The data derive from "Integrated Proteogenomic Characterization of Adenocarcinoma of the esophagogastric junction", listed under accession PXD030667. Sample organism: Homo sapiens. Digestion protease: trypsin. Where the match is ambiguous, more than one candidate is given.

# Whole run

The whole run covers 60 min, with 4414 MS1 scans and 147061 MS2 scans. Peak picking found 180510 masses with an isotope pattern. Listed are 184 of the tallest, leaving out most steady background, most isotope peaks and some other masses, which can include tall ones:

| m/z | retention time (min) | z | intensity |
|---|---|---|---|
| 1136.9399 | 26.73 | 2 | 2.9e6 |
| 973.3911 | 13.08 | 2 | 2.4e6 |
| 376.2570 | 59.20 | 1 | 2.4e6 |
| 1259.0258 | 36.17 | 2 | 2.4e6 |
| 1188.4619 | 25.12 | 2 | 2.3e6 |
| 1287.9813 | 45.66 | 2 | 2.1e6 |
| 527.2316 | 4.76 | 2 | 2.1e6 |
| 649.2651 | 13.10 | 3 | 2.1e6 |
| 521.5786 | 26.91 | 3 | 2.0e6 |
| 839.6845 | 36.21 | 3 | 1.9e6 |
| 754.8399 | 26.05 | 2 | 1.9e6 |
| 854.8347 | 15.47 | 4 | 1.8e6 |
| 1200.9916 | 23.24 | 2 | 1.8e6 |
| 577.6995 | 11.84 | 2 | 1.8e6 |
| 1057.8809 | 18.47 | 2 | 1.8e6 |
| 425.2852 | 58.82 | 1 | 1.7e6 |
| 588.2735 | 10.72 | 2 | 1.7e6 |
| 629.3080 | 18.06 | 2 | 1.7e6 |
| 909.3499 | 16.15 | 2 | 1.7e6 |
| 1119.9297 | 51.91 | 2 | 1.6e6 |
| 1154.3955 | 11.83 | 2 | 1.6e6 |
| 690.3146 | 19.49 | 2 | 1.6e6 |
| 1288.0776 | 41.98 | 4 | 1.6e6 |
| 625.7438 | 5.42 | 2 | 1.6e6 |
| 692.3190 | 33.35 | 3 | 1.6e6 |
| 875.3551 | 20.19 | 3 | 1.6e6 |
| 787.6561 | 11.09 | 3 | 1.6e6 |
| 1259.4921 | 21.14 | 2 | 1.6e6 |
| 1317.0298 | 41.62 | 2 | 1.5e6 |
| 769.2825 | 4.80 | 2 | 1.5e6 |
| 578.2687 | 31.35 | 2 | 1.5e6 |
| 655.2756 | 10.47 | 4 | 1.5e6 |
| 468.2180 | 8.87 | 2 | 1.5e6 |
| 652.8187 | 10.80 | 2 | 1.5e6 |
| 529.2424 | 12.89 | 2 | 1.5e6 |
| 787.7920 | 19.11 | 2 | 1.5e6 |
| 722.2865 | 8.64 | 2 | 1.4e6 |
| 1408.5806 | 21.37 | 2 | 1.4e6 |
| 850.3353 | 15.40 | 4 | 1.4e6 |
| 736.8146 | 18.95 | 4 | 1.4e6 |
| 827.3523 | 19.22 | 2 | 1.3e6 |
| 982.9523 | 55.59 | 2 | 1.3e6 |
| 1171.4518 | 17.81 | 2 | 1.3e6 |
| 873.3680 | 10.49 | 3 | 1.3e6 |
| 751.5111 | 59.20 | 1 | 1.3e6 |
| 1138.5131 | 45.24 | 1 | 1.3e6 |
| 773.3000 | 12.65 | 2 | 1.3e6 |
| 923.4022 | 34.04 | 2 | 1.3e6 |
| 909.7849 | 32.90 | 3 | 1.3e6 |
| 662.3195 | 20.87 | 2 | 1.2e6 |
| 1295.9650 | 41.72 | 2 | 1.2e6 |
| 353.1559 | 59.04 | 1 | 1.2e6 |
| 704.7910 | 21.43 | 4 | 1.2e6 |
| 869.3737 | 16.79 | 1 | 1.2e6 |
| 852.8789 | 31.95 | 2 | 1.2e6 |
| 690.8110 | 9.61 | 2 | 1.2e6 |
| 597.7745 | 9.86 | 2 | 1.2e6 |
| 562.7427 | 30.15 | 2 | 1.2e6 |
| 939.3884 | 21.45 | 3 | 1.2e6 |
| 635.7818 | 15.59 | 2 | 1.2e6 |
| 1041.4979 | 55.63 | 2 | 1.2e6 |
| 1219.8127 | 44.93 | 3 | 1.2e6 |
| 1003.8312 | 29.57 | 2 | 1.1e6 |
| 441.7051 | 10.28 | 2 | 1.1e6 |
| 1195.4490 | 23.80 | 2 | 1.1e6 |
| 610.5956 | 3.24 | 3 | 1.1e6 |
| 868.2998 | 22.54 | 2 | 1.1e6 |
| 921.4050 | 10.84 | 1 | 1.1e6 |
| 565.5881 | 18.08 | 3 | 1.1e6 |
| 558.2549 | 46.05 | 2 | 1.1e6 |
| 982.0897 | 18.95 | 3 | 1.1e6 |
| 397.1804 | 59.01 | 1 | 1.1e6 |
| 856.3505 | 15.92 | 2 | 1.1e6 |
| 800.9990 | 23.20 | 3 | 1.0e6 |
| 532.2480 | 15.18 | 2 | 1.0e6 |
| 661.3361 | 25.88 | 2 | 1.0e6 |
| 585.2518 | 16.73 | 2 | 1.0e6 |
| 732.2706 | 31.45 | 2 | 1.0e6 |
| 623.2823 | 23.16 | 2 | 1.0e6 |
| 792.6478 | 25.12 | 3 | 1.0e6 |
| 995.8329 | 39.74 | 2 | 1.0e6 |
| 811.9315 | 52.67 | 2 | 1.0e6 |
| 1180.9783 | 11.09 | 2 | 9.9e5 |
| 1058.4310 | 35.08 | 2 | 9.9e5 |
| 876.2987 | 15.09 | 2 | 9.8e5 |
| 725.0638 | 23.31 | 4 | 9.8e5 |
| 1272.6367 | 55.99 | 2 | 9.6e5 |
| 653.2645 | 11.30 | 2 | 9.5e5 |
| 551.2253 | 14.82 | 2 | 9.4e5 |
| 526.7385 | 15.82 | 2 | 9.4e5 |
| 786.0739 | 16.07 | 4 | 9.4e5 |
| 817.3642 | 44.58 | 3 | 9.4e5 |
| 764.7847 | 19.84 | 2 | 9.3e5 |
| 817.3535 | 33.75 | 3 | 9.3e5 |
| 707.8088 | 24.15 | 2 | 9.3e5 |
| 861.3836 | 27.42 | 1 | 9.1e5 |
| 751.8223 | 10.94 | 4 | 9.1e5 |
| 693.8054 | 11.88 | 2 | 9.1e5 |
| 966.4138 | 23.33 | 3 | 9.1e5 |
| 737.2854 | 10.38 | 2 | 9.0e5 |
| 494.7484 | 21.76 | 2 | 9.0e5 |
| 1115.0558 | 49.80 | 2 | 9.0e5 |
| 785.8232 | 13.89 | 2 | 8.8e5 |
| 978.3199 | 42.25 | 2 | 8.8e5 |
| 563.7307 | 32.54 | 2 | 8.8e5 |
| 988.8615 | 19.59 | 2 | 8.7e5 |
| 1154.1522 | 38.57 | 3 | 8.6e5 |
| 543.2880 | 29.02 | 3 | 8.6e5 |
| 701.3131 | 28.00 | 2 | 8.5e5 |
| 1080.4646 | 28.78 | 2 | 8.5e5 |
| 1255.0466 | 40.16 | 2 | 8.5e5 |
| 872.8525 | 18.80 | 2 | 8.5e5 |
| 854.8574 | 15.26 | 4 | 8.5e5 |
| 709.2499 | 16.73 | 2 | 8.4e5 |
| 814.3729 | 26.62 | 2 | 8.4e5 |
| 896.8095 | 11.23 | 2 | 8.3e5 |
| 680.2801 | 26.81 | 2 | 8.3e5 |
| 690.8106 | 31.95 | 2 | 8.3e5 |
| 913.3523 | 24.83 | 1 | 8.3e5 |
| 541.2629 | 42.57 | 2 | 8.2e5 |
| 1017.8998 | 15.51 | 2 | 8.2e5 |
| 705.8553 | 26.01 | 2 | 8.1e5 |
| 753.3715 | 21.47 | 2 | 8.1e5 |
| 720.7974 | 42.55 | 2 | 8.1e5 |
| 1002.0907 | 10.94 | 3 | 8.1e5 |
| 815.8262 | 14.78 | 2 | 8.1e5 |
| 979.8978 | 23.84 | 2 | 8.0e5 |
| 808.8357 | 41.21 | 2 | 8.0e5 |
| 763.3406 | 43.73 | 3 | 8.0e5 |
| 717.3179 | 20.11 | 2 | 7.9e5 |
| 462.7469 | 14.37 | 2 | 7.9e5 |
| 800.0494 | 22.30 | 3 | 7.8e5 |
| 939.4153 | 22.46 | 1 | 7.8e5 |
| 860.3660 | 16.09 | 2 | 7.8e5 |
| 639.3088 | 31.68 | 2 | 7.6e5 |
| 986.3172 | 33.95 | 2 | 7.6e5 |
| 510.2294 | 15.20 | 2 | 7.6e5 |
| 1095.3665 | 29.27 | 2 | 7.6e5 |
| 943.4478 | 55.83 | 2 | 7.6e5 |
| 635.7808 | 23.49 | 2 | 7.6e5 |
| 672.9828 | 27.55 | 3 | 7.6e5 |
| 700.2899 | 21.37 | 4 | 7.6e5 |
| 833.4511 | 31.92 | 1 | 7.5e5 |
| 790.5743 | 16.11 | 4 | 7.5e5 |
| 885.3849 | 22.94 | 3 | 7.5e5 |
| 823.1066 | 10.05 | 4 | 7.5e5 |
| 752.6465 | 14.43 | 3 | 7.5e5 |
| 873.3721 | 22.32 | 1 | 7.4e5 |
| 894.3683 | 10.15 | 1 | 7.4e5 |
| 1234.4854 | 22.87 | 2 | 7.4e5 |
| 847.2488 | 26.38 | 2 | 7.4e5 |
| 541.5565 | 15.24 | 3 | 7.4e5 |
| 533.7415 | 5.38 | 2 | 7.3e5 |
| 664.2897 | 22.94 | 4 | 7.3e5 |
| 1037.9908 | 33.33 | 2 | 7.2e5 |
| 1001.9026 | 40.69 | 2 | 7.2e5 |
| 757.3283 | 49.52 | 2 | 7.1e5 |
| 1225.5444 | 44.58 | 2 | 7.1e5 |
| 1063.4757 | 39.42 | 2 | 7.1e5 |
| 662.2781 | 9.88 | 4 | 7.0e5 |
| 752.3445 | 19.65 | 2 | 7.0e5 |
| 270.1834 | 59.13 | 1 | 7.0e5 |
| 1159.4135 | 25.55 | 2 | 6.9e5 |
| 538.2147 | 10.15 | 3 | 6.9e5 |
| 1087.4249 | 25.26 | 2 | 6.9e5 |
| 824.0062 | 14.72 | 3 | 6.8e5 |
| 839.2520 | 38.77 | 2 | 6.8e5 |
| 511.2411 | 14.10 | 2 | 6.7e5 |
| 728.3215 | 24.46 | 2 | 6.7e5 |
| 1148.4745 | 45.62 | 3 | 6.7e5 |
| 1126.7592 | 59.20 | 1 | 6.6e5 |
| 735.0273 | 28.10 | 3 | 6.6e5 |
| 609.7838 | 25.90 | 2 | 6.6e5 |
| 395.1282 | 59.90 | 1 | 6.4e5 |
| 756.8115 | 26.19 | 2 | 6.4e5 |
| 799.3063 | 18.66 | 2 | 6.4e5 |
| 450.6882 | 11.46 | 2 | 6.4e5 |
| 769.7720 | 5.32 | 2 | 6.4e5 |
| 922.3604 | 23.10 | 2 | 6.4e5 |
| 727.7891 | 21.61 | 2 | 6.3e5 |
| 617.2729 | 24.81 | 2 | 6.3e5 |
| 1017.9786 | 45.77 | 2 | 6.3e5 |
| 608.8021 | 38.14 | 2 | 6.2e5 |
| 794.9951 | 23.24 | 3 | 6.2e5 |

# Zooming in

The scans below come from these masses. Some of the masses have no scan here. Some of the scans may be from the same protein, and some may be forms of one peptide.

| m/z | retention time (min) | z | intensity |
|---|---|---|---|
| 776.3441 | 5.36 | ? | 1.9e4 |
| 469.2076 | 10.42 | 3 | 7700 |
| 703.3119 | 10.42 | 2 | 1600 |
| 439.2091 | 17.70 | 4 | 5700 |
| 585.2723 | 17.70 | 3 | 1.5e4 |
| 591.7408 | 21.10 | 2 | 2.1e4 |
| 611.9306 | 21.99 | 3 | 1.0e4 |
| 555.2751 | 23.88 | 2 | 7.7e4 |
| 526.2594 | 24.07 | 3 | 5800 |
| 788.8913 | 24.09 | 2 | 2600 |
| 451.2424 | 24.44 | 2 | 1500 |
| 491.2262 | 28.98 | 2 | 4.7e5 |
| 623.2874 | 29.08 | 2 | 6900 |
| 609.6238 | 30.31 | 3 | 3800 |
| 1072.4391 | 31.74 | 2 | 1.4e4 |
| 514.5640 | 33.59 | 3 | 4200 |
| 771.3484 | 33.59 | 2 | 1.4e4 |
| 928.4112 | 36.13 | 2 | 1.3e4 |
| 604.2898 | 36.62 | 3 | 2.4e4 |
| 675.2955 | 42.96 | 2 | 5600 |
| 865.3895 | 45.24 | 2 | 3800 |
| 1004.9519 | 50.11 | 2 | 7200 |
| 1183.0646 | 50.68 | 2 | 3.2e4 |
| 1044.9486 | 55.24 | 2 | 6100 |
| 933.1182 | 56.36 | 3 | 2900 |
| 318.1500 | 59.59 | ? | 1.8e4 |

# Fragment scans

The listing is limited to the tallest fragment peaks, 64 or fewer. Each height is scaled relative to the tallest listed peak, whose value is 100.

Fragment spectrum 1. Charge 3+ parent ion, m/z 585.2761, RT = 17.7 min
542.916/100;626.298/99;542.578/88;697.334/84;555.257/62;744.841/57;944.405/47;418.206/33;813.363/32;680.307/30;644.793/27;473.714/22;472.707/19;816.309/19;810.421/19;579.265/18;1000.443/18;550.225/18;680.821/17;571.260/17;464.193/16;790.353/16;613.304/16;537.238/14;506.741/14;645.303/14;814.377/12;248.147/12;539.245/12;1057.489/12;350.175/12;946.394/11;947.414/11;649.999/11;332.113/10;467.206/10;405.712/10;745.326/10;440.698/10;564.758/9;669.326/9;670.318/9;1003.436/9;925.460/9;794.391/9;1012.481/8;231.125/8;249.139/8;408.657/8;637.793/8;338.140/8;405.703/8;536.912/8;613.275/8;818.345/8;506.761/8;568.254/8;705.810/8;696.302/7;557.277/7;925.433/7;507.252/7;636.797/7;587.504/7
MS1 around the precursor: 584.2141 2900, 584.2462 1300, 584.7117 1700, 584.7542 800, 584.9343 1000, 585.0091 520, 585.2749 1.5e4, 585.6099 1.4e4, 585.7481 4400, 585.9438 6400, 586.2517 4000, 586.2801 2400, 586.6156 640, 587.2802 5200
Peak assignments:
418.206  y_3
555.257  y_4
626.298  y_5
697.334  y_6
810.421  y_7
405.712  y_7²⁺
925.460  y_8
1012.481  y_9
506.741  y_9²⁺
571.260  y_10²⁺
644.793  y_11²⁺
680.307  y_12²⁺
744.841  y_13²⁺
813.363  y_14²⁺
542.578  y_14³⁺
613.304  b_5
944.405  b_8
472.707  b_8²⁺
1057.489  b_9
564.758  b_10²⁺
790.353  b_14²⁺
248.147  b_2-H2O
249.139  b_2-NH3
464.193  b_8-NH3²⁺
579.265  p-H2O³⁺
542.916  y_14³⁺+i
Top hit: KHEAFESDLAAHQDR 99%
From: Alpha-actinin-1 (ACTN1, P12814) (or a close relative)

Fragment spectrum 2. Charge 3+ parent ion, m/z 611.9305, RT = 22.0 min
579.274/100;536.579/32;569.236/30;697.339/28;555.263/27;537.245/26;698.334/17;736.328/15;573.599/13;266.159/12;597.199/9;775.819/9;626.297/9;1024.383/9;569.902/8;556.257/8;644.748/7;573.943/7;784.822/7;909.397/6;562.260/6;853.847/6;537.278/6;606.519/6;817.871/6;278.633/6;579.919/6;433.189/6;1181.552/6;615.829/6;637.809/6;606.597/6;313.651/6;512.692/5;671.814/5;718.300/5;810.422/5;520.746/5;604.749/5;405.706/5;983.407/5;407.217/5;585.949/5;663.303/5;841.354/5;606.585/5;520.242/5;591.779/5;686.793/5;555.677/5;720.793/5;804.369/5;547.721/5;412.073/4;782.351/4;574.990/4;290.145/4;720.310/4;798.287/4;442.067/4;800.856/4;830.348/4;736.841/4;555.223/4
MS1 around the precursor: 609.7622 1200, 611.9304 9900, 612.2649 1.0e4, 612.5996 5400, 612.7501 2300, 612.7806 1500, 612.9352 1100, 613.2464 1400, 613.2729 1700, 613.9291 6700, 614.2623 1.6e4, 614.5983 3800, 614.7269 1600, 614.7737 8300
Against scan 1, this peptide measures about 79.96 Da heavier. Recurring here: scan 1's y_4, y_5, y_6 and y_7. Shifted by that mass, divided by the ion's charge: that scan's b_8 to 1024.383, b_8²⁺ to 512.692, b_10²⁺ to 604.749, b_14²⁺ to 830.348, y_13²⁺ to 784.822.
Peak assignments:
290.145  y_2
555.263  y_4
626.297  y_5
313.651  y_5²⁺
697.339  y_6
810.422  y_7
720.310  y_12²⁺
784.822  y_13²⁺
266.159  b_2
1024.383  b_8
512.692  b_8²⁺
569.236  b_9²⁺
604.749  b_10²⁺
830.348  b_14²⁺
537.245  y_4-H2O
562.260  y_10-H3PO4²⁺
775.819  y_13-H2O²⁺
804.369  y_14-H3PO4²⁺
520.242  b_9-H3PO4²⁺
1181.552  b_11-H3PO4
579.274  p-H3PO4³⁺
412.073  int(ES[Phospho]D)
520.746  b_9-H3PO4²⁺+i
Top hit: KHEAFES[Phospho]DLAAHQDR 99%
From: Alpha-actinin-1 (ACTN1, P12814) (or a close relative)

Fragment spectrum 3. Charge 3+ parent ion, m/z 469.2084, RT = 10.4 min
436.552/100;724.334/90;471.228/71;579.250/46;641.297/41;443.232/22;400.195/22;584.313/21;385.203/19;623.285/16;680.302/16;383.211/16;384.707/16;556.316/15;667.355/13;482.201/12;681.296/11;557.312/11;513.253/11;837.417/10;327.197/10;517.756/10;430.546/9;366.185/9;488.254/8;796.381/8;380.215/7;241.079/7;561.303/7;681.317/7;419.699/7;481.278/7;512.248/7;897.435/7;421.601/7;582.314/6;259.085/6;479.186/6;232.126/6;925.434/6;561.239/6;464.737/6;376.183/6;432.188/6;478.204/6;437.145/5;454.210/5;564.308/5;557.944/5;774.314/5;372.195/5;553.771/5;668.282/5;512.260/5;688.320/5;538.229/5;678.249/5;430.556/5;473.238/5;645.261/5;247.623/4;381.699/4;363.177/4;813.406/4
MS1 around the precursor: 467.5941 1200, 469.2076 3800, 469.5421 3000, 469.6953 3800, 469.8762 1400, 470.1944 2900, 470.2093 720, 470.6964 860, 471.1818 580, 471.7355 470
Peak assignments:
383.211  y_3
512.260  y_4
641.297  y_5
400.195  b_3
471.228  b_4
584.313  b_5
366.185  y_3-NH3
247.623  y_4-H2O²⁺
623.285  y_5-H2O
724.334  y_6-H3PO4
837.417  y_7-H3PO4
454.210  b_4-NH3
667.355  b_6-H3PO4
796.381  b_7-H3PO4
925.434  b_8-H3PO4
372.195  a_3
443.232  a_4
556.316  a_5
436.552  p-H3PO4³⁺
Top hit: RDQALT[Phospho]EEHAR 99%
From: Alpha-actinin-1 (ACTN1, P12814)

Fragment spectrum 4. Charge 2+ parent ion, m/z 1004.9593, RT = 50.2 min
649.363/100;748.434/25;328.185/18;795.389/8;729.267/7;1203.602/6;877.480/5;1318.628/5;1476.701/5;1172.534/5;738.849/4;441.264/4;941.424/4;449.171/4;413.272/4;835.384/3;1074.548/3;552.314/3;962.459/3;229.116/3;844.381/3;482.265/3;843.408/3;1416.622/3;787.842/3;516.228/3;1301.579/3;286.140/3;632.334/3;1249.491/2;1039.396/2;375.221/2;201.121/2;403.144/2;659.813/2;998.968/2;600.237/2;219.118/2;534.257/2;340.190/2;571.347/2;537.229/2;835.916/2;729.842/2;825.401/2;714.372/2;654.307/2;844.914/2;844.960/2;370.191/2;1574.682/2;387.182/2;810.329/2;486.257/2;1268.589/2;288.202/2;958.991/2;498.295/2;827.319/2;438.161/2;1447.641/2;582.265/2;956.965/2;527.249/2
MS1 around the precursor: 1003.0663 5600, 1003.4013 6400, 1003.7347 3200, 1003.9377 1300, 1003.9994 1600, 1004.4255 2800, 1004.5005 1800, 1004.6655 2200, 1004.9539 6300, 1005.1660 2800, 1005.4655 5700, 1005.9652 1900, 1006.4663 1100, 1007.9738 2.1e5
Peak assignments:
375.221  y_3
632.334  y_5
962.459  y_8
1447.641  y_12
449.171  b_4
486.257  y_4-NH3
219.118  a_2
Top hit: M[Oxidation]VSDINNAWGC[Carbamidomethyl]LEQVEK 60%
From: Alpha-actinin-1 (ACTN1, P12814), if the peptide is right

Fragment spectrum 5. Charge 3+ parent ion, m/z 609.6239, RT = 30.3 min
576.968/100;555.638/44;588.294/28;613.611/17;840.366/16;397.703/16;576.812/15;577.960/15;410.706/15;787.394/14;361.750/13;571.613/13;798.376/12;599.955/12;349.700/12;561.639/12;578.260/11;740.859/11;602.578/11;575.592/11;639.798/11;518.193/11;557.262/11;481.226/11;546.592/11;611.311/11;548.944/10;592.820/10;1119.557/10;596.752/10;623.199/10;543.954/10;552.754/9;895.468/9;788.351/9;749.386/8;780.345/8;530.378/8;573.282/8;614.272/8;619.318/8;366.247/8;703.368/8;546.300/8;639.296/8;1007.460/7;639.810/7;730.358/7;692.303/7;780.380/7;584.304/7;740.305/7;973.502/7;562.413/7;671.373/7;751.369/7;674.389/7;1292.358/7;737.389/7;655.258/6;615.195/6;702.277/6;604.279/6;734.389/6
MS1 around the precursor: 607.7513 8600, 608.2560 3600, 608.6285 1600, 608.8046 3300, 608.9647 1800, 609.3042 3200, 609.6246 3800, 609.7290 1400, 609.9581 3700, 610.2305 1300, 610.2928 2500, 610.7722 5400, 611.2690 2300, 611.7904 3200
Peak assignments:
692.303  y_6
1007.460  y_9
639.296  y_11²⁺
410.706  b_6²⁺
798.376  b_13²⁺
573.282  y_10-H2O²⁺
730.358  y_13-H3PO4²⁺
366.247  b_3-NH3
592.820  b_10-H3PO4²⁺
749.386  b_13-H3PO4²⁺
576.968  p-H3PO4³⁺
588.294  p-CH4SO³⁺
639.798  y_11²⁺+i
Top hit: LRLS[Phospho]NRPAFM[Oxidation]PSEGR 90%
From: Alpha-actinin-1 (ACTN1, P12814)

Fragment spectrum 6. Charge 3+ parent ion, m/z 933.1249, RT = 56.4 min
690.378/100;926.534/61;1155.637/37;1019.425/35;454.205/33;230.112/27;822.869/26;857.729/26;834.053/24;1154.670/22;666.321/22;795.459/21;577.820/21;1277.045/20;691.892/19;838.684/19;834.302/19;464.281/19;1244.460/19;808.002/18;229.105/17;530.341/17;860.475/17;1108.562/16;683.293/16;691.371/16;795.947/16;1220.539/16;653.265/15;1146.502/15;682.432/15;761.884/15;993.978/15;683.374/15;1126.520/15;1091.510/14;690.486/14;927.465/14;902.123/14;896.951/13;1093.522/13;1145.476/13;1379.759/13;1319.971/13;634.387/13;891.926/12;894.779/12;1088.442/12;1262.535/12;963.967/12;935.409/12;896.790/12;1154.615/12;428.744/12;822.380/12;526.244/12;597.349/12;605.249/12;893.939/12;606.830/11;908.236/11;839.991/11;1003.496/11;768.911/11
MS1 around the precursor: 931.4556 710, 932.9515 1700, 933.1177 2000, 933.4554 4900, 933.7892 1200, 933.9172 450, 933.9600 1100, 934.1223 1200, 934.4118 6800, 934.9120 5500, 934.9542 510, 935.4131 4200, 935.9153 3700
Peak assignments:
682.432  y_6
926.534  y_8
577.820  y_10²⁺
1379.759  y_12
690.378  y_12²⁺
795.459  y_14²⁺
683.293  b_7-H3PO4
834.302  b_8-H2O
927.465  p-NH3³⁺
Top hit: ENAGS[Phospho]LEAINEPIPQPMPFPPSIIR 90%
From: Membrane-associated guanylate kinase, WW and PDZ domain-containing protein 3 (MAGI3, Q5TCQ9)

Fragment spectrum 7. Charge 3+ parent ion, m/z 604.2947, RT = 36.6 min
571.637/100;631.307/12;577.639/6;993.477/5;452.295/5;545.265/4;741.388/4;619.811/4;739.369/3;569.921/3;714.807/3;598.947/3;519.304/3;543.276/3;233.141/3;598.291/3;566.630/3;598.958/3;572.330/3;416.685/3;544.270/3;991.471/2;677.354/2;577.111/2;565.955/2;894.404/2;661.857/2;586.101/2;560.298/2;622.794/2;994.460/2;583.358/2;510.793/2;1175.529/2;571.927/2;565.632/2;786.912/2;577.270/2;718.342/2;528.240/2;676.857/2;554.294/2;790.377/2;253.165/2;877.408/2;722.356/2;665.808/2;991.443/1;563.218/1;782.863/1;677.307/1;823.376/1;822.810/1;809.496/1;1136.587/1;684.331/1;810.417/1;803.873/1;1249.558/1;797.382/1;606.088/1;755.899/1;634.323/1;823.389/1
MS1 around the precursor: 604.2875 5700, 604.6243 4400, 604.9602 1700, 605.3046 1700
Against scan 5, the neutral mass is about 15.99 Da lighter. Shifted by that mass, divided by the ion's charge: scan 5's b_13²⁺ to 790.377, y_9 to 991.471, y_11²⁺ to 631.307.
Peak assignments:
545.265  y_5
823.376  y_7
894.404  y_8
991.471  y_9
631.307  y_11²⁺
714.807  y_12²⁺
790.377  b_13²⁺
528.240  y_5-NH3
622.794  y_11-NH3²⁺
665.808  y_12-H3PO4²⁺
722.356  y_13-H3PO4²⁺
253.165  b_2-NH3
452.295  b_4-H3PO4
519.304  b_9-H3PO4²⁺
676.857  b_12-H3PO4²⁺
741.388  b_13-H3PO4²⁺
571.637  p-H3PO4³⁺
598.291  p-H2O³⁺
677.354  b_12-H3PO4²⁺+i
Top hit: LRLS[Phospho]NRPAFMPSEGR 99%
From: Alpha-actinin-1 (ACTN1, P12814)

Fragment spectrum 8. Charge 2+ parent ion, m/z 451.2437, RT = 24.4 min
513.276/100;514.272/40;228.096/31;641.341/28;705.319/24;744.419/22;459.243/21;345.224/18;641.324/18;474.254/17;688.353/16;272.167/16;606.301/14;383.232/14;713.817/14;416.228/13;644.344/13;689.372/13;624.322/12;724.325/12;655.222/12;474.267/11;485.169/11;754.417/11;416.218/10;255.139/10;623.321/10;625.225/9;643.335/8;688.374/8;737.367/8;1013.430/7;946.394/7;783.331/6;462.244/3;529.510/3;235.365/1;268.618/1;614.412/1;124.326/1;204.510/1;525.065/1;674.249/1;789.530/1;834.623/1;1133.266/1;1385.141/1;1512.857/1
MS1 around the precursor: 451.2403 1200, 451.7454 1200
Peak assignments:
272.167  y_2
416.228  y_4
513.276  y_5
641.341  y_6
754.417  y_7
623.321  y_6-H2O
624.322  y_6-NH3
Top hit: FLQPGSPR 95%
From: Glutathione S-transferase A1 (GSTA1, P08263) (or a close relative)

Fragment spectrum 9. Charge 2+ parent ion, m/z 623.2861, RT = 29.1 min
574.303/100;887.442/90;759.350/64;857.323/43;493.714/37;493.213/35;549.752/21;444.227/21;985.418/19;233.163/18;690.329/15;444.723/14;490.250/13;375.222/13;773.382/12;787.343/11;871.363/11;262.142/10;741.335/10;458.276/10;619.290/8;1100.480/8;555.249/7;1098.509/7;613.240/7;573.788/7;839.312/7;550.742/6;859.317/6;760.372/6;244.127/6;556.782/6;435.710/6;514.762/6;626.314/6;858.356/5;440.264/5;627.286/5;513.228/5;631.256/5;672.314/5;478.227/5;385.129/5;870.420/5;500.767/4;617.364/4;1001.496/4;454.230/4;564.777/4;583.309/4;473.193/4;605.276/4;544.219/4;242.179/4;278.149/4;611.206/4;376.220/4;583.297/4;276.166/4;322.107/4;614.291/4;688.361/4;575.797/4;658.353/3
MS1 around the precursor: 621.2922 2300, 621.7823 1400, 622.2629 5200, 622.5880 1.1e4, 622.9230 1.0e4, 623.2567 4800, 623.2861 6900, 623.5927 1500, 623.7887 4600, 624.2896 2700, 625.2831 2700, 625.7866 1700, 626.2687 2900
Peak assignments:
262.142  y_2
375.222  y_3
490.250  y_4
619.290  y_5
690.329  y_6
857.323  y_7
985.418  y_8
493.213  y_8²⁺
1098.509  y_9
549.752  y_9²⁺
627.286  b_5
871.363  b_7
244.127  y_2-H2O
672.314  y_6-H2O
759.350  y_7-H3PO4
839.312  y_7-H2O
887.442  y_8-H3PO4
444.227  y_8-H3PO4²⁺
500.767  y_9-H3PO4²⁺
458.276  b_4-H3PO4
658.353  b_6-H3PO4
773.382  b_7-H3PO4
1001.496  b_9-H3PO4
233.163  a_2
574.303  p-H3PO4²⁺
614.291  p-H2O²⁺
493.714  y_8²⁺+i
Top hit: FIKS[Phospho]AEDLDK 99%
From: Glutathione S-transferase A1 (GSTA1, P08263) (or a close relative)

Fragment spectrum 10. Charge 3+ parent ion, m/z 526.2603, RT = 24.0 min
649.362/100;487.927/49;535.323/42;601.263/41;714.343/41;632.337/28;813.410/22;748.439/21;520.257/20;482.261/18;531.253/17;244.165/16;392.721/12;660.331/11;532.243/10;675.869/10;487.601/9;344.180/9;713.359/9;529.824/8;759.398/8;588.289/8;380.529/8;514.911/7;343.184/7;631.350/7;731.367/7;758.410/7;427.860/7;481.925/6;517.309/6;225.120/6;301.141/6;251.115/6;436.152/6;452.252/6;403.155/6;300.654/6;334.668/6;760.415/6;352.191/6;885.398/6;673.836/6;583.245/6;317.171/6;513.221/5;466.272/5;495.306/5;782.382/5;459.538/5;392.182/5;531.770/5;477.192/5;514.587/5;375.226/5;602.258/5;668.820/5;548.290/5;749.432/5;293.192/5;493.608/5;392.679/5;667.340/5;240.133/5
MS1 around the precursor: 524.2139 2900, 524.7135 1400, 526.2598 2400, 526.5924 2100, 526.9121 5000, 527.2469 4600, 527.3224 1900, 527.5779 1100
Peak assignments:
244.165  y_2
535.323  y_4
649.362  y_5
748.439  y_6
632.337  y_5-NH3
529.824  y_9-H3PO4²⁺
675.869  y_11-H3PO4²⁺
403.155  b_3-H2O
531.253  b_4-H2O
532.243  b_4-NH3
731.367  b_6-H3PO4
513.221  b_8-NH3²⁺
493.608  p-H3PO4³⁺
520.257  p-H2O³⁺
Top hit: QYEKS[Phospho]IVNYKPK 90%
From: Alpha-actinin-1 (ACTN1, P12814)

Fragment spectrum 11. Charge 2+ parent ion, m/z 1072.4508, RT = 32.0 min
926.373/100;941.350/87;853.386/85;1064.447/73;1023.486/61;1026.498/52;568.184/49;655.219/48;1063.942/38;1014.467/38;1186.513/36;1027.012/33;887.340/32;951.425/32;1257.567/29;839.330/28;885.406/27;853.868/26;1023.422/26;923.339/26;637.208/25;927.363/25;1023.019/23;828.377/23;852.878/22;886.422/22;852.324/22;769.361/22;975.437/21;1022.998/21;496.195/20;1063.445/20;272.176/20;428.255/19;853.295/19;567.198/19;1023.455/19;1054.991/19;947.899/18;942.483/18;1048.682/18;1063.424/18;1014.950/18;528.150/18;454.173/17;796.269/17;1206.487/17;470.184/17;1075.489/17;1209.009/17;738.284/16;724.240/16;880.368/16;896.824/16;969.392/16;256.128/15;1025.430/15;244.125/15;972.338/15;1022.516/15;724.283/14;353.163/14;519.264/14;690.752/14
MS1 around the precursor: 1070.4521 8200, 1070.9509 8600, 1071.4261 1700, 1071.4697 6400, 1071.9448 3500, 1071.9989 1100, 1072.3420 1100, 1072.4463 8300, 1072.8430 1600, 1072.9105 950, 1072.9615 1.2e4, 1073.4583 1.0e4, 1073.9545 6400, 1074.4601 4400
Peak assignments:
272.176  y_2
496.195  y_4
738.284  y_6
839.330  y_7
926.373  y_8
1186.513  y_10
1257.567  y_11
470.184  b_4
887.340  b_8
567.198  b_5-H2O
568.184  b_5-NH3
655.219  b_6-NH3
941.350  b_9-NH3
1023.455  p-H3PO4²⁺
1063.445  p-H2O²⁺
1063.942  p-NH3²⁺
1064.447  p-NH3²⁺+i
Top hit: QPEDDSSQAFISTQNGS[Phospho]PR 90%
From: Membrane-associated guanylate kinase, WW and PDZ domain-containing protein 3 (MAGI3, Q5TCQ9)

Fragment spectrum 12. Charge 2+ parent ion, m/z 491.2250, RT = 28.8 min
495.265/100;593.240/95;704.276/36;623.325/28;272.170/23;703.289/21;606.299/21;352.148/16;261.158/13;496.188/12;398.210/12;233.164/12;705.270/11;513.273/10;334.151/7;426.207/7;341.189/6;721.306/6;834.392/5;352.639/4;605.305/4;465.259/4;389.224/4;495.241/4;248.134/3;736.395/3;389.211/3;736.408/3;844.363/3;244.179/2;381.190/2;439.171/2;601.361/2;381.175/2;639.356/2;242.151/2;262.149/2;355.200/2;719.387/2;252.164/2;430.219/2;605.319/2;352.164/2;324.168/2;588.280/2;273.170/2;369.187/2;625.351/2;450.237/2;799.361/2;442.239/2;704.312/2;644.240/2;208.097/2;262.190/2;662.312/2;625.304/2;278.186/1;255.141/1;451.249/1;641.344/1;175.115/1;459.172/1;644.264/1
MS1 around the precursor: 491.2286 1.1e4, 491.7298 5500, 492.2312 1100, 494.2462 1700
Relative to scan 8, the neutral mass is about 79.96 Da heavier. Shared peaks include that scan's y_2. Moved by the same mass: scan 8's y_4 to 496.188, y_5 to 593.240, y_6 to 721.306, y_7 to 834.392.
Peak assignments:
272.170  y_2
439.171  y_3
496.188  y_4
593.240  y_5
721.306  y_6
834.392  y_7
261.158  b_2
389.224  b_3
255.141  y_2-NH3
341.189  y_3-H3PO4
398.210  y_4-H3PO4
495.265  y_5-H3PO4
248.134  y_5-H3PO4²⁺
623.325  y_6-H3PO4
703.289  y_6-H2O
704.276  y_6-NH3
352.148  y_6-H2O²⁺
352.639  y_6-NH3²⁺
736.408  y_7-H3PO4
233.164  a_2
442.239  p-H3PO4²⁺
242.151  int(LQ)
Top hit: FLQPGS[Phospho]PR 99%
From: Glutathione S-transferase A1 (GSTA1, P08263) (or a close relative)

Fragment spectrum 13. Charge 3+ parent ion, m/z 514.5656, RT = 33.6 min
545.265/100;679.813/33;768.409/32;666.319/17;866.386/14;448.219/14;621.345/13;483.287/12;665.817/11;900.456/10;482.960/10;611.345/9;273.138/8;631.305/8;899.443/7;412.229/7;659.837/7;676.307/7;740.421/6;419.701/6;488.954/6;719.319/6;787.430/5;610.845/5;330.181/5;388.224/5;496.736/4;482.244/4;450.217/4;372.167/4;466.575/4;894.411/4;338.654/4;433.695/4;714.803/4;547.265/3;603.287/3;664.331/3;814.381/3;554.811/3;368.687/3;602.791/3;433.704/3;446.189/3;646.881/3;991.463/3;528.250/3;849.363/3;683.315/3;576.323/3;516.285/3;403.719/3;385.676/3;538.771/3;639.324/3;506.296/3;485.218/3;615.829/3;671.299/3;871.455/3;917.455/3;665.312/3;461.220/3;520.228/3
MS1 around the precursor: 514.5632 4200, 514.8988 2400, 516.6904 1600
Against scan 7, this peptide measures about 269.19 Da lighter. The peaks in common include scan 7's y_5, y_8, y_9, y_11²⁺ and y_12²⁺.
Peak assignments:
448.219  y_4
545.265  y_5
273.138  y_5²⁺
676.307  y_6
338.654  y_6²⁺
894.411  y_8
991.463  y_9
631.305  y_11²⁺
714.803  y_12²⁺
719.319  b_6
866.386  b_7
433.704  b_7²⁺
665.817  y_12-H3PO4²⁺
621.345  b_6-H3PO4
768.409  b_7-H3PO4
849.363  b_7-NH3
899.443  b_8-H3PO4
666.319  y_12-H3PO4²⁺+i
Top hit: LS[Phospho]NRPAFMPSEGR 99%
From: Alpha-actinin-1 (ACTN1, P12814)

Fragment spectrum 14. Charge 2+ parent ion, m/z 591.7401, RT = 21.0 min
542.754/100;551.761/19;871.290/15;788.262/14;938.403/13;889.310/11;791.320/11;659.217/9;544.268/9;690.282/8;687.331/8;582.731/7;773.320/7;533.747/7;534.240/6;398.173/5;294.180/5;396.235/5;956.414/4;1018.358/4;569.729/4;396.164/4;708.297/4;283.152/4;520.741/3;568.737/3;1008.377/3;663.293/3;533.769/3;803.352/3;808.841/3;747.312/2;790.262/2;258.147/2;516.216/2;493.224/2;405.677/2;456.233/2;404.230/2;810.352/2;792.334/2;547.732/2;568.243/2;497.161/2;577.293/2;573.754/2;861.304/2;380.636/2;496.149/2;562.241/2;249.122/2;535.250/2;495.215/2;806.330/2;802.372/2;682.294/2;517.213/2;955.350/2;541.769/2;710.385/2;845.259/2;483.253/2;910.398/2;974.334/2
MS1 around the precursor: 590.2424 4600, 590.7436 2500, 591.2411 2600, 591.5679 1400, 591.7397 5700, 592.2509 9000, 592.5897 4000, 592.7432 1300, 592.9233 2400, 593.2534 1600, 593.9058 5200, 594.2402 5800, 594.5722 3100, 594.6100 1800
Peak assignments:
294.180  y_2
687.331  y_5
802.372  y_6
496.149  b_4
659.217  b_5
788.262  b_6
889.310  b_7
1008.377  y_8-H2O
283.152  b_3-H3PO4
398.173  b_4-H3PO4
690.282  b_6-H3PO4
791.320  b_7-H3PO4
871.290  b_7-H2O
396.164  b_7-H3PO4²⁺
938.403  b_8-H3PO4
1018.358  b_8-H2O
542.754  p-H3PO4²⁺
582.731  p-H2O²⁺
249.122  int(TF)
Top hit: RGS[Phospho]DYETFK 99%
From: All-trans-retinol 13,14-reductase (RETSAT, Q6NUM9)

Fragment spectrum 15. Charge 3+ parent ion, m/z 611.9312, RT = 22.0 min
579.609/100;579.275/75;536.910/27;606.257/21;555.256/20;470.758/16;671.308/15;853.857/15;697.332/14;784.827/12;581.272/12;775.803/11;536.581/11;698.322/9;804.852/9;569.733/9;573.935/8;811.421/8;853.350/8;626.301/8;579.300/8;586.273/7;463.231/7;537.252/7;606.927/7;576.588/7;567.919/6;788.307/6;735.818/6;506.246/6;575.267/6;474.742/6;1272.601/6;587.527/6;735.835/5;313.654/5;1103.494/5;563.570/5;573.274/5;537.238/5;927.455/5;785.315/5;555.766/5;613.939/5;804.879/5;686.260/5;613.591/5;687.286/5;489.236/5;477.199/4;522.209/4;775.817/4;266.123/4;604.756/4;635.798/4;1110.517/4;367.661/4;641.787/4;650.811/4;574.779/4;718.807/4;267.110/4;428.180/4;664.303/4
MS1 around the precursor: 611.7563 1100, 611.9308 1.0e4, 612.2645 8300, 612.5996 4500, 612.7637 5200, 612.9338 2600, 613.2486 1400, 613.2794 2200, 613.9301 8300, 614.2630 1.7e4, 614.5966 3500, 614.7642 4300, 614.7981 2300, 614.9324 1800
The same precursor as scan 2 and at about the same time. Shared peaks include scan 2's b_10²⁺, y_4, y_5, y_5²⁺, y_6 and y_13²⁺.
Peak assignments:
555.256  y_4
626.301  y_5
313.654  y_5²⁺
697.332  y_6
463.231  y_8²⁺
784.827  y_13²⁺
853.350  y_14²⁺
604.756  b_10²⁺
537.252  y_4-H2O
635.798  y_11-H3PO4²⁺
671.308  y_12-H3PO4²⁺
735.835  y_13-H3PO4²⁺
775.817  y_13-H2O²⁺
1110.517  b_10-H3PO4
555.766  b_10-H3PO4²⁺
579.275  p-H3PO4³⁺
606.257  p-NH3³⁺
477.199  int(EAFE)
579.609  p-H3PO4³⁺+i
853.857  y_14²⁺+i
Top hit: KHEAFES[Phospho]DLAAHQDR 99%
From: Alpha-actinin-1 (ACTN1, P12814) (or a close relative)

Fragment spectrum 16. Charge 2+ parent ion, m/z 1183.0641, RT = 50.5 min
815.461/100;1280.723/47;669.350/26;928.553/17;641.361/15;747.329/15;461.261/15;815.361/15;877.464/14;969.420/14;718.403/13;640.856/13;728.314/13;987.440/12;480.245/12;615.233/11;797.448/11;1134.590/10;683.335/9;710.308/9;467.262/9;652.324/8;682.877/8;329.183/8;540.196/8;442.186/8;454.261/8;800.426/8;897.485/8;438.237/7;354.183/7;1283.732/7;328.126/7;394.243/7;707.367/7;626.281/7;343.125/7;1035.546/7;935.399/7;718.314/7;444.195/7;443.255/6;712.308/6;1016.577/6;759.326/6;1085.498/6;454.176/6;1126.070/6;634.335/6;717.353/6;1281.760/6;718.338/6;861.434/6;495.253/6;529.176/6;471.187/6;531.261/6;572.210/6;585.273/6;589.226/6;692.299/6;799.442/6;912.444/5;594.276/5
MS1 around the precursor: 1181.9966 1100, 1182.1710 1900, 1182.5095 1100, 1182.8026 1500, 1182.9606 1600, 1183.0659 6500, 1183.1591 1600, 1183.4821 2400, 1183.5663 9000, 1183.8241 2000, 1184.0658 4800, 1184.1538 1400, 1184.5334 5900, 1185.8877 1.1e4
Peak assignments:
718.403  y_7
815.461  y_8
928.553  y_9
1280.723  y_13
640.856  y_13²⁺
443.255  y_4-H2O
797.448  y_8-H2O
615.233  b_8-H2O
728.314  b_9-H2O
815.361  b_10-H2O
987.440  b_12-H3PO4
329.183  int(LTN)
641.361  y_13²⁺+i
Top hit: GDGGSTTGLSAT[Phospho]PPASLPGSLTNVK 20% or GDGGSTTGLS[Phospho]ATPPASLPGSLTNVK 15% or GDGGS[Phospho]TTGLSATPPASLPGSLTNVK 5% or GDGGSTT[Phospho]GLSATPPASLPGSLTNVK 5%
Positional isomers that this scan does not fully resolve.
From: Serine/threonine-protein kinase B-raf (BRAF, P15056), if the peptide is right

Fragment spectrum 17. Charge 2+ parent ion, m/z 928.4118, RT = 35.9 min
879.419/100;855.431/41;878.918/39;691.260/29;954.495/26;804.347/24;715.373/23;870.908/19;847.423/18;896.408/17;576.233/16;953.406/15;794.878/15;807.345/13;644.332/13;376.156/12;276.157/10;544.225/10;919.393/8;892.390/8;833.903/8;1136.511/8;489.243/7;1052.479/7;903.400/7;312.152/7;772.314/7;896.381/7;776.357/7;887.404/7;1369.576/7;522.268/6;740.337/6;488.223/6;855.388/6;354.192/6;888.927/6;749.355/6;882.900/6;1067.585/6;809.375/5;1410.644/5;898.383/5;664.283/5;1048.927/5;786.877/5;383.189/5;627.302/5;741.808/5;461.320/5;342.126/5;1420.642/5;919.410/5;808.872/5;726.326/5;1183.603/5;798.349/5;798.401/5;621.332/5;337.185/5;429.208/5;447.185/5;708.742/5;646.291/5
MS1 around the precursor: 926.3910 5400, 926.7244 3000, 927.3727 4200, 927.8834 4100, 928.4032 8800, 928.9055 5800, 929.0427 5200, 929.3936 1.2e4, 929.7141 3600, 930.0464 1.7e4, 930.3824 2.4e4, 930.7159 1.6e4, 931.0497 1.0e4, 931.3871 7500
Peak assignments:
276.157  y_2
644.332  y_5
715.373  y_6
896.381  y_7
953.406  y_8
1052.479  y_9
798.349  y_14²⁺
376.156  b_3
447.185  b_4
576.233  b_5
691.260  b_6
804.347  b_7
903.400  b_8
627.302  y_5-NH3
798.401  y_7-H3PO4
855.431  y_8-H3PO4
954.495  y_9-H3PO4
1067.585  y_10-H3PO4
749.355  y_14-H3PO4²⁺
383.189  b_4-CH4SO
879.419  p-H3PO4²⁺
896.408  p-CH4SO²⁺
919.410  p-H2O²⁺
342.126  int(PDE)
Top hit: M[Oxidation]LDAEDIVGT[Phospho]ARPDEK 99%
From: Alpha-actinin-1 (ACTN1, P12814)

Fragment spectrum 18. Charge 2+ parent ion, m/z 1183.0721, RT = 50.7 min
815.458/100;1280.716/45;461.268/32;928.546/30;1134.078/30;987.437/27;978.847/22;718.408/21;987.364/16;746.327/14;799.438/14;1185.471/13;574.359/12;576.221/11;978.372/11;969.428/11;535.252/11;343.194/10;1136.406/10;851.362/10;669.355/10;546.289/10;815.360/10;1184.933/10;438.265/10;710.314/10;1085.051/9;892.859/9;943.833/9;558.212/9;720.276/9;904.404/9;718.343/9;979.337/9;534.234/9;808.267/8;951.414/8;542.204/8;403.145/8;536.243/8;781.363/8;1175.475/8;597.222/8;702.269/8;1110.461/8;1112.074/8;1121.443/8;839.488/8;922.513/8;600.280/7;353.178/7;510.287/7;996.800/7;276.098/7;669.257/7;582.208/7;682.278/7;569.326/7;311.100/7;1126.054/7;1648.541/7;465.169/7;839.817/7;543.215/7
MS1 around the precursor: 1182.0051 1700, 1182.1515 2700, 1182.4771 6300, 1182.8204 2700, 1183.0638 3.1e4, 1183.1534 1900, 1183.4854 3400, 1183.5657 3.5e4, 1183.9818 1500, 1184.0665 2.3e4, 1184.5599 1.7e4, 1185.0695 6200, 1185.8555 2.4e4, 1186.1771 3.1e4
Peak assignments:
461.268  y_4
574.359  y_5
718.408  y_7
815.458  y_8
928.546  y_9
1280.716  y_13
576.221  b_7
746.327  b_9
904.404  b_11
343.194  y_3-NH3
558.212  b_7-H2O
815.360  b_10-H2O
987.437  b_12-H3PO4
1134.078  p-H3PO4²⁺
353.178  int(PPAS)
Top hit: GDGGSTTGLSAT[Phospho]PPASLPGSLTNVK 65% or GDGGSTTGLS[Phospho]ATPPASLPGSLTNVK 25%
Positional isomers that this scan does not fully resolve.
From: Serine/threonine-protein kinase B-raf (BRAF, P15056)

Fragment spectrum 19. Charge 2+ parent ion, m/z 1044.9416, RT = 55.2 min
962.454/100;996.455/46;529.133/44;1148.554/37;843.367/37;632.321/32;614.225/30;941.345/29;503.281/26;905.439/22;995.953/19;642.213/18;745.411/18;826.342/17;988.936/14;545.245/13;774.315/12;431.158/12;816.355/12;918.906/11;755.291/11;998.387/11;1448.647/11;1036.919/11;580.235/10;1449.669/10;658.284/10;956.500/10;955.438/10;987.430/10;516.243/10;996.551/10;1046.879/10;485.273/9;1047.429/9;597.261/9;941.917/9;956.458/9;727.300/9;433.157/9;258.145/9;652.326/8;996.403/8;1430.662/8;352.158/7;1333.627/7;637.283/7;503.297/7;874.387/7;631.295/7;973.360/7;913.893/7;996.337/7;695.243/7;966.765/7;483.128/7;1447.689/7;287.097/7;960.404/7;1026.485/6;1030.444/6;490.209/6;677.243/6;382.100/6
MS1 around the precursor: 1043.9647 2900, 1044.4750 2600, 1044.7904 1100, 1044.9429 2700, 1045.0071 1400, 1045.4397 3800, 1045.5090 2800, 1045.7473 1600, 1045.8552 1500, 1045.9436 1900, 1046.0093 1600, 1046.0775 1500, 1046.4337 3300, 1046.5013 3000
Peak assignments:
503.281  y_4
632.321  y_5
745.411  y_6
905.439  y_7
962.454  y_8
1148.554  y_9
1333.627  y_11
1447.689  y_12
529.133  b_4
642.213  b_5
941.345  b_8
258.145  y_2-H2O
485.273  y_4-H2O
1430.662  y_12-NH3
431.158  b_4-H3PO4
658.284  b_6-H3PO4
843.367  b_8-H3PO4
614.225  a_5
995.953  p-H3PO4²⁺
382.100  int(VS[Phospho]D)
Top hit: M[Oxidation]VS[Phospho]DINNAWGC[Carbamidomethyl]LEQVEK 99%
From: Alpha-actinin-1 (ACTN1, P12814)

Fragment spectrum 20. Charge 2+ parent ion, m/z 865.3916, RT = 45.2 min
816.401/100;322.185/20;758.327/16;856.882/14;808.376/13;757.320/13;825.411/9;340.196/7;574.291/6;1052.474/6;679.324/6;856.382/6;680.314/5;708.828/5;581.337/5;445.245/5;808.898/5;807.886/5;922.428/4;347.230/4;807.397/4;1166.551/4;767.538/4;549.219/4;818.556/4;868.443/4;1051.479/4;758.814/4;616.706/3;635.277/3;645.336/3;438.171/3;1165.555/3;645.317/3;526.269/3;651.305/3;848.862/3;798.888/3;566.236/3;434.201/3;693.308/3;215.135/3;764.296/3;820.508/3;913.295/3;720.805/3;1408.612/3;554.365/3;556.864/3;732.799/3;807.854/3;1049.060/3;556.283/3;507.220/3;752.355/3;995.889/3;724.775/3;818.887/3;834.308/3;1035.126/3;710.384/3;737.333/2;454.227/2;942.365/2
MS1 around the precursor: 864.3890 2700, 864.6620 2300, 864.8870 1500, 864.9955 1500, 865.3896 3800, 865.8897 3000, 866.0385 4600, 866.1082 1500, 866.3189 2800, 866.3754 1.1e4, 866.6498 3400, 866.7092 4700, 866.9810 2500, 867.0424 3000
Peak assignments:
322.185  y_2
922.428  y_7
1051.479  y_8
737.333  y_11²⁺
438.171  b_4
566.236  b_5
679.324  b_6
808.376  b_7
1408.612  b_12
757.320  y_12-NH3²⁺
752.355  y_13-H3PO4²⁺
340.196  b_4-H3PO4
549.219  b_5-NH3
581.337  b_6-H3PO4
710.384  b_7-H3PO4
816.401  p-H3PO4²⁺
856.382  p-H2O²⁺
856.882  p-NH3²⁺
Top hit: KAGT[Phospho]QIENIEEDFR 90%
From: Alpha-actinin-1 (ACTN1, P12814) (or a close relative)

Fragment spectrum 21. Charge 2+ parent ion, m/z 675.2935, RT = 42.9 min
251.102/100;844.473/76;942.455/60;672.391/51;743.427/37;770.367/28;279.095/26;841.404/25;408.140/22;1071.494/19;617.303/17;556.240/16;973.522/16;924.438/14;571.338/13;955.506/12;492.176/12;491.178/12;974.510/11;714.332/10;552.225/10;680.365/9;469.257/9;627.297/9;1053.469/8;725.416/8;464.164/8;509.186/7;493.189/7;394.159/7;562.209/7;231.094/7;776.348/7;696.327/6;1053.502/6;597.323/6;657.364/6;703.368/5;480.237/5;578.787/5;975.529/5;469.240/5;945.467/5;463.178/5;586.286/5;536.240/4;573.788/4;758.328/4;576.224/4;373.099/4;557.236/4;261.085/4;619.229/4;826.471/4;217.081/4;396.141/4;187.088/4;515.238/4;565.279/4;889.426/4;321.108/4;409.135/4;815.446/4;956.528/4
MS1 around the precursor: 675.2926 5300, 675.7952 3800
Peak assignments:
556.240  y_4
770.367  y_6
841.404  y_7
942.455  y_8
1071.494  y_9
279.095  b_2
408.140  b_3
509.186  b_4
571.338  y_5-H3PO4
672.391  y_6-H3PO4
743.427  y_7-H3PO4
844.473  y_8-H3PO4
924.438  y_8-H2O
973.522  y_9-H3PO4
261.085  b_2-H2O
491.178  b_4-H2O
562.209  b_5-H2O
776.348  b_7-H2O
251.102  a_2
394.159  int(YET)
Top hit: DYETATLS[Phospho]EIK 99%
From: Alpha-actinin-1 (ACTN1, P12814)

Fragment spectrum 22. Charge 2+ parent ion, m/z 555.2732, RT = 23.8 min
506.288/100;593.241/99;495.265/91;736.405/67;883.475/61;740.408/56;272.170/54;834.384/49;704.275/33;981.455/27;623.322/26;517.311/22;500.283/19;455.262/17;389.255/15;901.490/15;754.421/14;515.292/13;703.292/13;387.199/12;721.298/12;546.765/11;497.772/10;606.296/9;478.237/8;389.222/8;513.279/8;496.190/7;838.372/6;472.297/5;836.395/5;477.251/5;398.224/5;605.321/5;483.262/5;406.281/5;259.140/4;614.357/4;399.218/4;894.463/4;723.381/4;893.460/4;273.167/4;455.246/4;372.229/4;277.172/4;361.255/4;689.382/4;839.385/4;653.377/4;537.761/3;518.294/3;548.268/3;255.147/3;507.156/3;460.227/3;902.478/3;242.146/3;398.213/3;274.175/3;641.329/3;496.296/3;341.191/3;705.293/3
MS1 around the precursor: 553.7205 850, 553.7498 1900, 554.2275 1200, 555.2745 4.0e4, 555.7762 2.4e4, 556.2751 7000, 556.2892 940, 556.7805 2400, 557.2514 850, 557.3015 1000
Compared with scan 12, the neutral mass is about 128.10 Da heavier. The peaks in common include that scan's y_2, y_4, y_5, y_6 and y_7. Shifted by that mass: that scan's b_2 to 389.255 (b_3 here), b_3 to 517.311 (b_4 here).
Peak assignments:
272.170  y_2
496.190  y_4
593.241  y_5
721.298  y_6
834.384  y_7
981.455  y_8
389.255  b_3
517.311  b_4
614.357  b_5
838.372  b_7
255.147  y_2-NH3
341.191  y_3-H3PO4
398.213  y_4-H3PO4
495.265  y_5-H3PO4
623.322  y_6-H3PO4
703.292  y_6-H2O
704.275  y_6-NH3
736.405  y_7-H3PO4
883.475  y_8-H3PO4
259.140  b_2-NH3
372.229  b_3-NH3
500.283  b_4-NH3
653.377  b_6-H2O
740.408  b_7-H3PO4
361.255  a_3
506.288  p-H3PO4²⁺
546.765  p-NH3²⁺
Top hit: KFLQPGS[Phospho]PR 99%
From: Glutathione S-transferase A1 (GSTA1, P08263) (or a close relative)

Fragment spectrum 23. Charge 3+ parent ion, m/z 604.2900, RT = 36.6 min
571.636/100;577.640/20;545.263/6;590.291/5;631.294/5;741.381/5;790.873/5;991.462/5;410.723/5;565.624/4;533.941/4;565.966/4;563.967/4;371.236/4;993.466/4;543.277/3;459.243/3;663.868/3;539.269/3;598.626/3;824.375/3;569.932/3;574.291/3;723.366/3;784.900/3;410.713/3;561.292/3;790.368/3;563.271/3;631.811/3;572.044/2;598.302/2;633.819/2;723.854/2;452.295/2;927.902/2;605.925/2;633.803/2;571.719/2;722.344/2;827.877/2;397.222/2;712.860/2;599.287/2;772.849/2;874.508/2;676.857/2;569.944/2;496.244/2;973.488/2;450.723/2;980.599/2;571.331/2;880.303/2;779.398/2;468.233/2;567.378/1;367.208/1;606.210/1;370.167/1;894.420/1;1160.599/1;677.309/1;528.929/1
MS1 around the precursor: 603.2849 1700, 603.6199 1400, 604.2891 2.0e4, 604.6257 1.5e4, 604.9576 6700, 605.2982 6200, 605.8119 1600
The same precursor as scan 7 and at about the same time. Recurring here: that scan's b_13²⁺, y_5, y_8 and y_9.
Peak assignments:
545.263  y_5
894.420  y_8
991.462  y_9
496.244  y_9²⁺
574.291  y_10²⁺
410.713  b_6²⁺
459.243  b_7²⁺
633.819  b_10²⁺
790.368  b_13²⁺
452.295  b_4-H3PO4
450.723  b_7-NH3²⁺
676.857  b_12-H3PO4²⁺
741.381  b_13-H3PO4²⁺
571.636  p-H3PO4³⁺
598.302  p-H2O³⁺
598.626  p-NH3³⁺
631.294  int(PAFMPS)
790.873  b_13²⁺+i
Top hit: LRLS[Phospho]NRPAFMPSEGR 98%
From: Alpha-actinin-1 (ACTN1, P12814)

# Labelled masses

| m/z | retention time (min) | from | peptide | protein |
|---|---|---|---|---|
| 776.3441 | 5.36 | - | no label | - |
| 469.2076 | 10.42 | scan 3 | RDQALT[Phospho]EEHAR | ACTN1 |
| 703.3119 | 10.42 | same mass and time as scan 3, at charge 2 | RDQALT[Phospho]EEHAR | ACTN1 |
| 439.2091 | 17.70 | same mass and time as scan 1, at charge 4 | KHEAFESDLAAHQDR | ACTN1 (or a close relative) |
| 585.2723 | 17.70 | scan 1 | KHEAFESDLAAHQDR | ACTN1 (or a close relative) |
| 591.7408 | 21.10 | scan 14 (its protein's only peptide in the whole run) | RGS[Phospho]DYETFK | RETSAT (rests on one peptide) |
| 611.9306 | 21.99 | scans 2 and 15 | KHEAFES[Phospho]DLAAHQDR | ACTN1 (or a close relative) |
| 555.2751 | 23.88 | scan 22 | KFLQPGS[Phospho]PR | GSTA1 (or a close relative) |
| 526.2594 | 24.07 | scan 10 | QYEKS[Phospho]IVNYKPK | ACTN1 |
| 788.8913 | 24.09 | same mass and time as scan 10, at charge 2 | QYEKS[Phospho]IVNYKPK | ACTN1 |
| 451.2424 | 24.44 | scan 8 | FLQPGSPR | GSTA1 (or a close relative) |
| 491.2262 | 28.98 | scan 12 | FLQPGS[Phospho]PR | GSTA1 (or a close relative) |
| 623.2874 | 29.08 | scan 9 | FIKS[Phospho]AEDLDK | GSTA1 (or a close relative) |
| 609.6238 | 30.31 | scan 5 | LRLS[Phospho]NRPAFM[Oxidation]PSEGR | ACTN1 |
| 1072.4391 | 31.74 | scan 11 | QPEDDSSQAFISTQNGS[Phospho]PR | MAGI3 |
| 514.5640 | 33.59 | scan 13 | LS[Phospho]NRPAFMPSEGR | ACTN1 |
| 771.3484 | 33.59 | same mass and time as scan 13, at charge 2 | LS[Phospho]NRPAFMPSEGR | ACTN1 |
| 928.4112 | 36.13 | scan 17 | M[Oxidation]LDAEDIVGT[Phospho]ARPDEK | ACTN1 |
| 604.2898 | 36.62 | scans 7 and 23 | LRLS[Phospho]NRPAFMPSEGR | ACTN1 |
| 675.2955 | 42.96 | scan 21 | DYETATLS[Phospho]EIK | ACTN1 |
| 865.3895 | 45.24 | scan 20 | KAGT[Phospho]QIENIEEDFR | ACTN1 (or a close relative) |
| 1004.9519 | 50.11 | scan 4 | M[Oxidation]VSDINNAWGC[Carbamidomethyl]LEQVEK (uncertain) | ACTN1, if the peptide is right |
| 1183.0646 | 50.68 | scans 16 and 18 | GDGGSTTGLSAT[Phospho]PPASLPGSLTNVK (site uncertain) | BRAF |
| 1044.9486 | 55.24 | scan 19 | M[Oxidation]VS[Phospho]DINNAWGC[Carbamidomethyl]LEQVEK | ACTN1 |
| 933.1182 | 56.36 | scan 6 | ENAGS[Phospho]LEAINEPIPQPMPFPPSIIR | MAGI3 |
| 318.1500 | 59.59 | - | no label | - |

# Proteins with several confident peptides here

- Scans 1, 2, 3, 5, 7, 10, 13, 15, 17, 19, 20, 21 and 23: 9 peptides of Alpha-actinin-1 (ACTN1, P12814). These scans cover residues 47-60, 221-236, 345-376, 421-431, 436-450, 614-624 and 673-684 of its 892 residues. 2 of the peptides could also come from a close relative. Scan 4 may belong here too.
- Scans 6 and 11: 2 peptides of Membrane-associated guanylate kinase, WW and PDZ domain-containing protein 3 (MAGI3, Q5TCQ9). These scans cover residues 672-696 and 816-834 of its 1481 residues.
- Scans 8, 9, 12 and 22: 3 peptides of Glutathione S-transferase A1 (GSTA1, P08263). These scans cover residues 34-43 and 196-204 of its 222 residues. Each could also come from a close relative.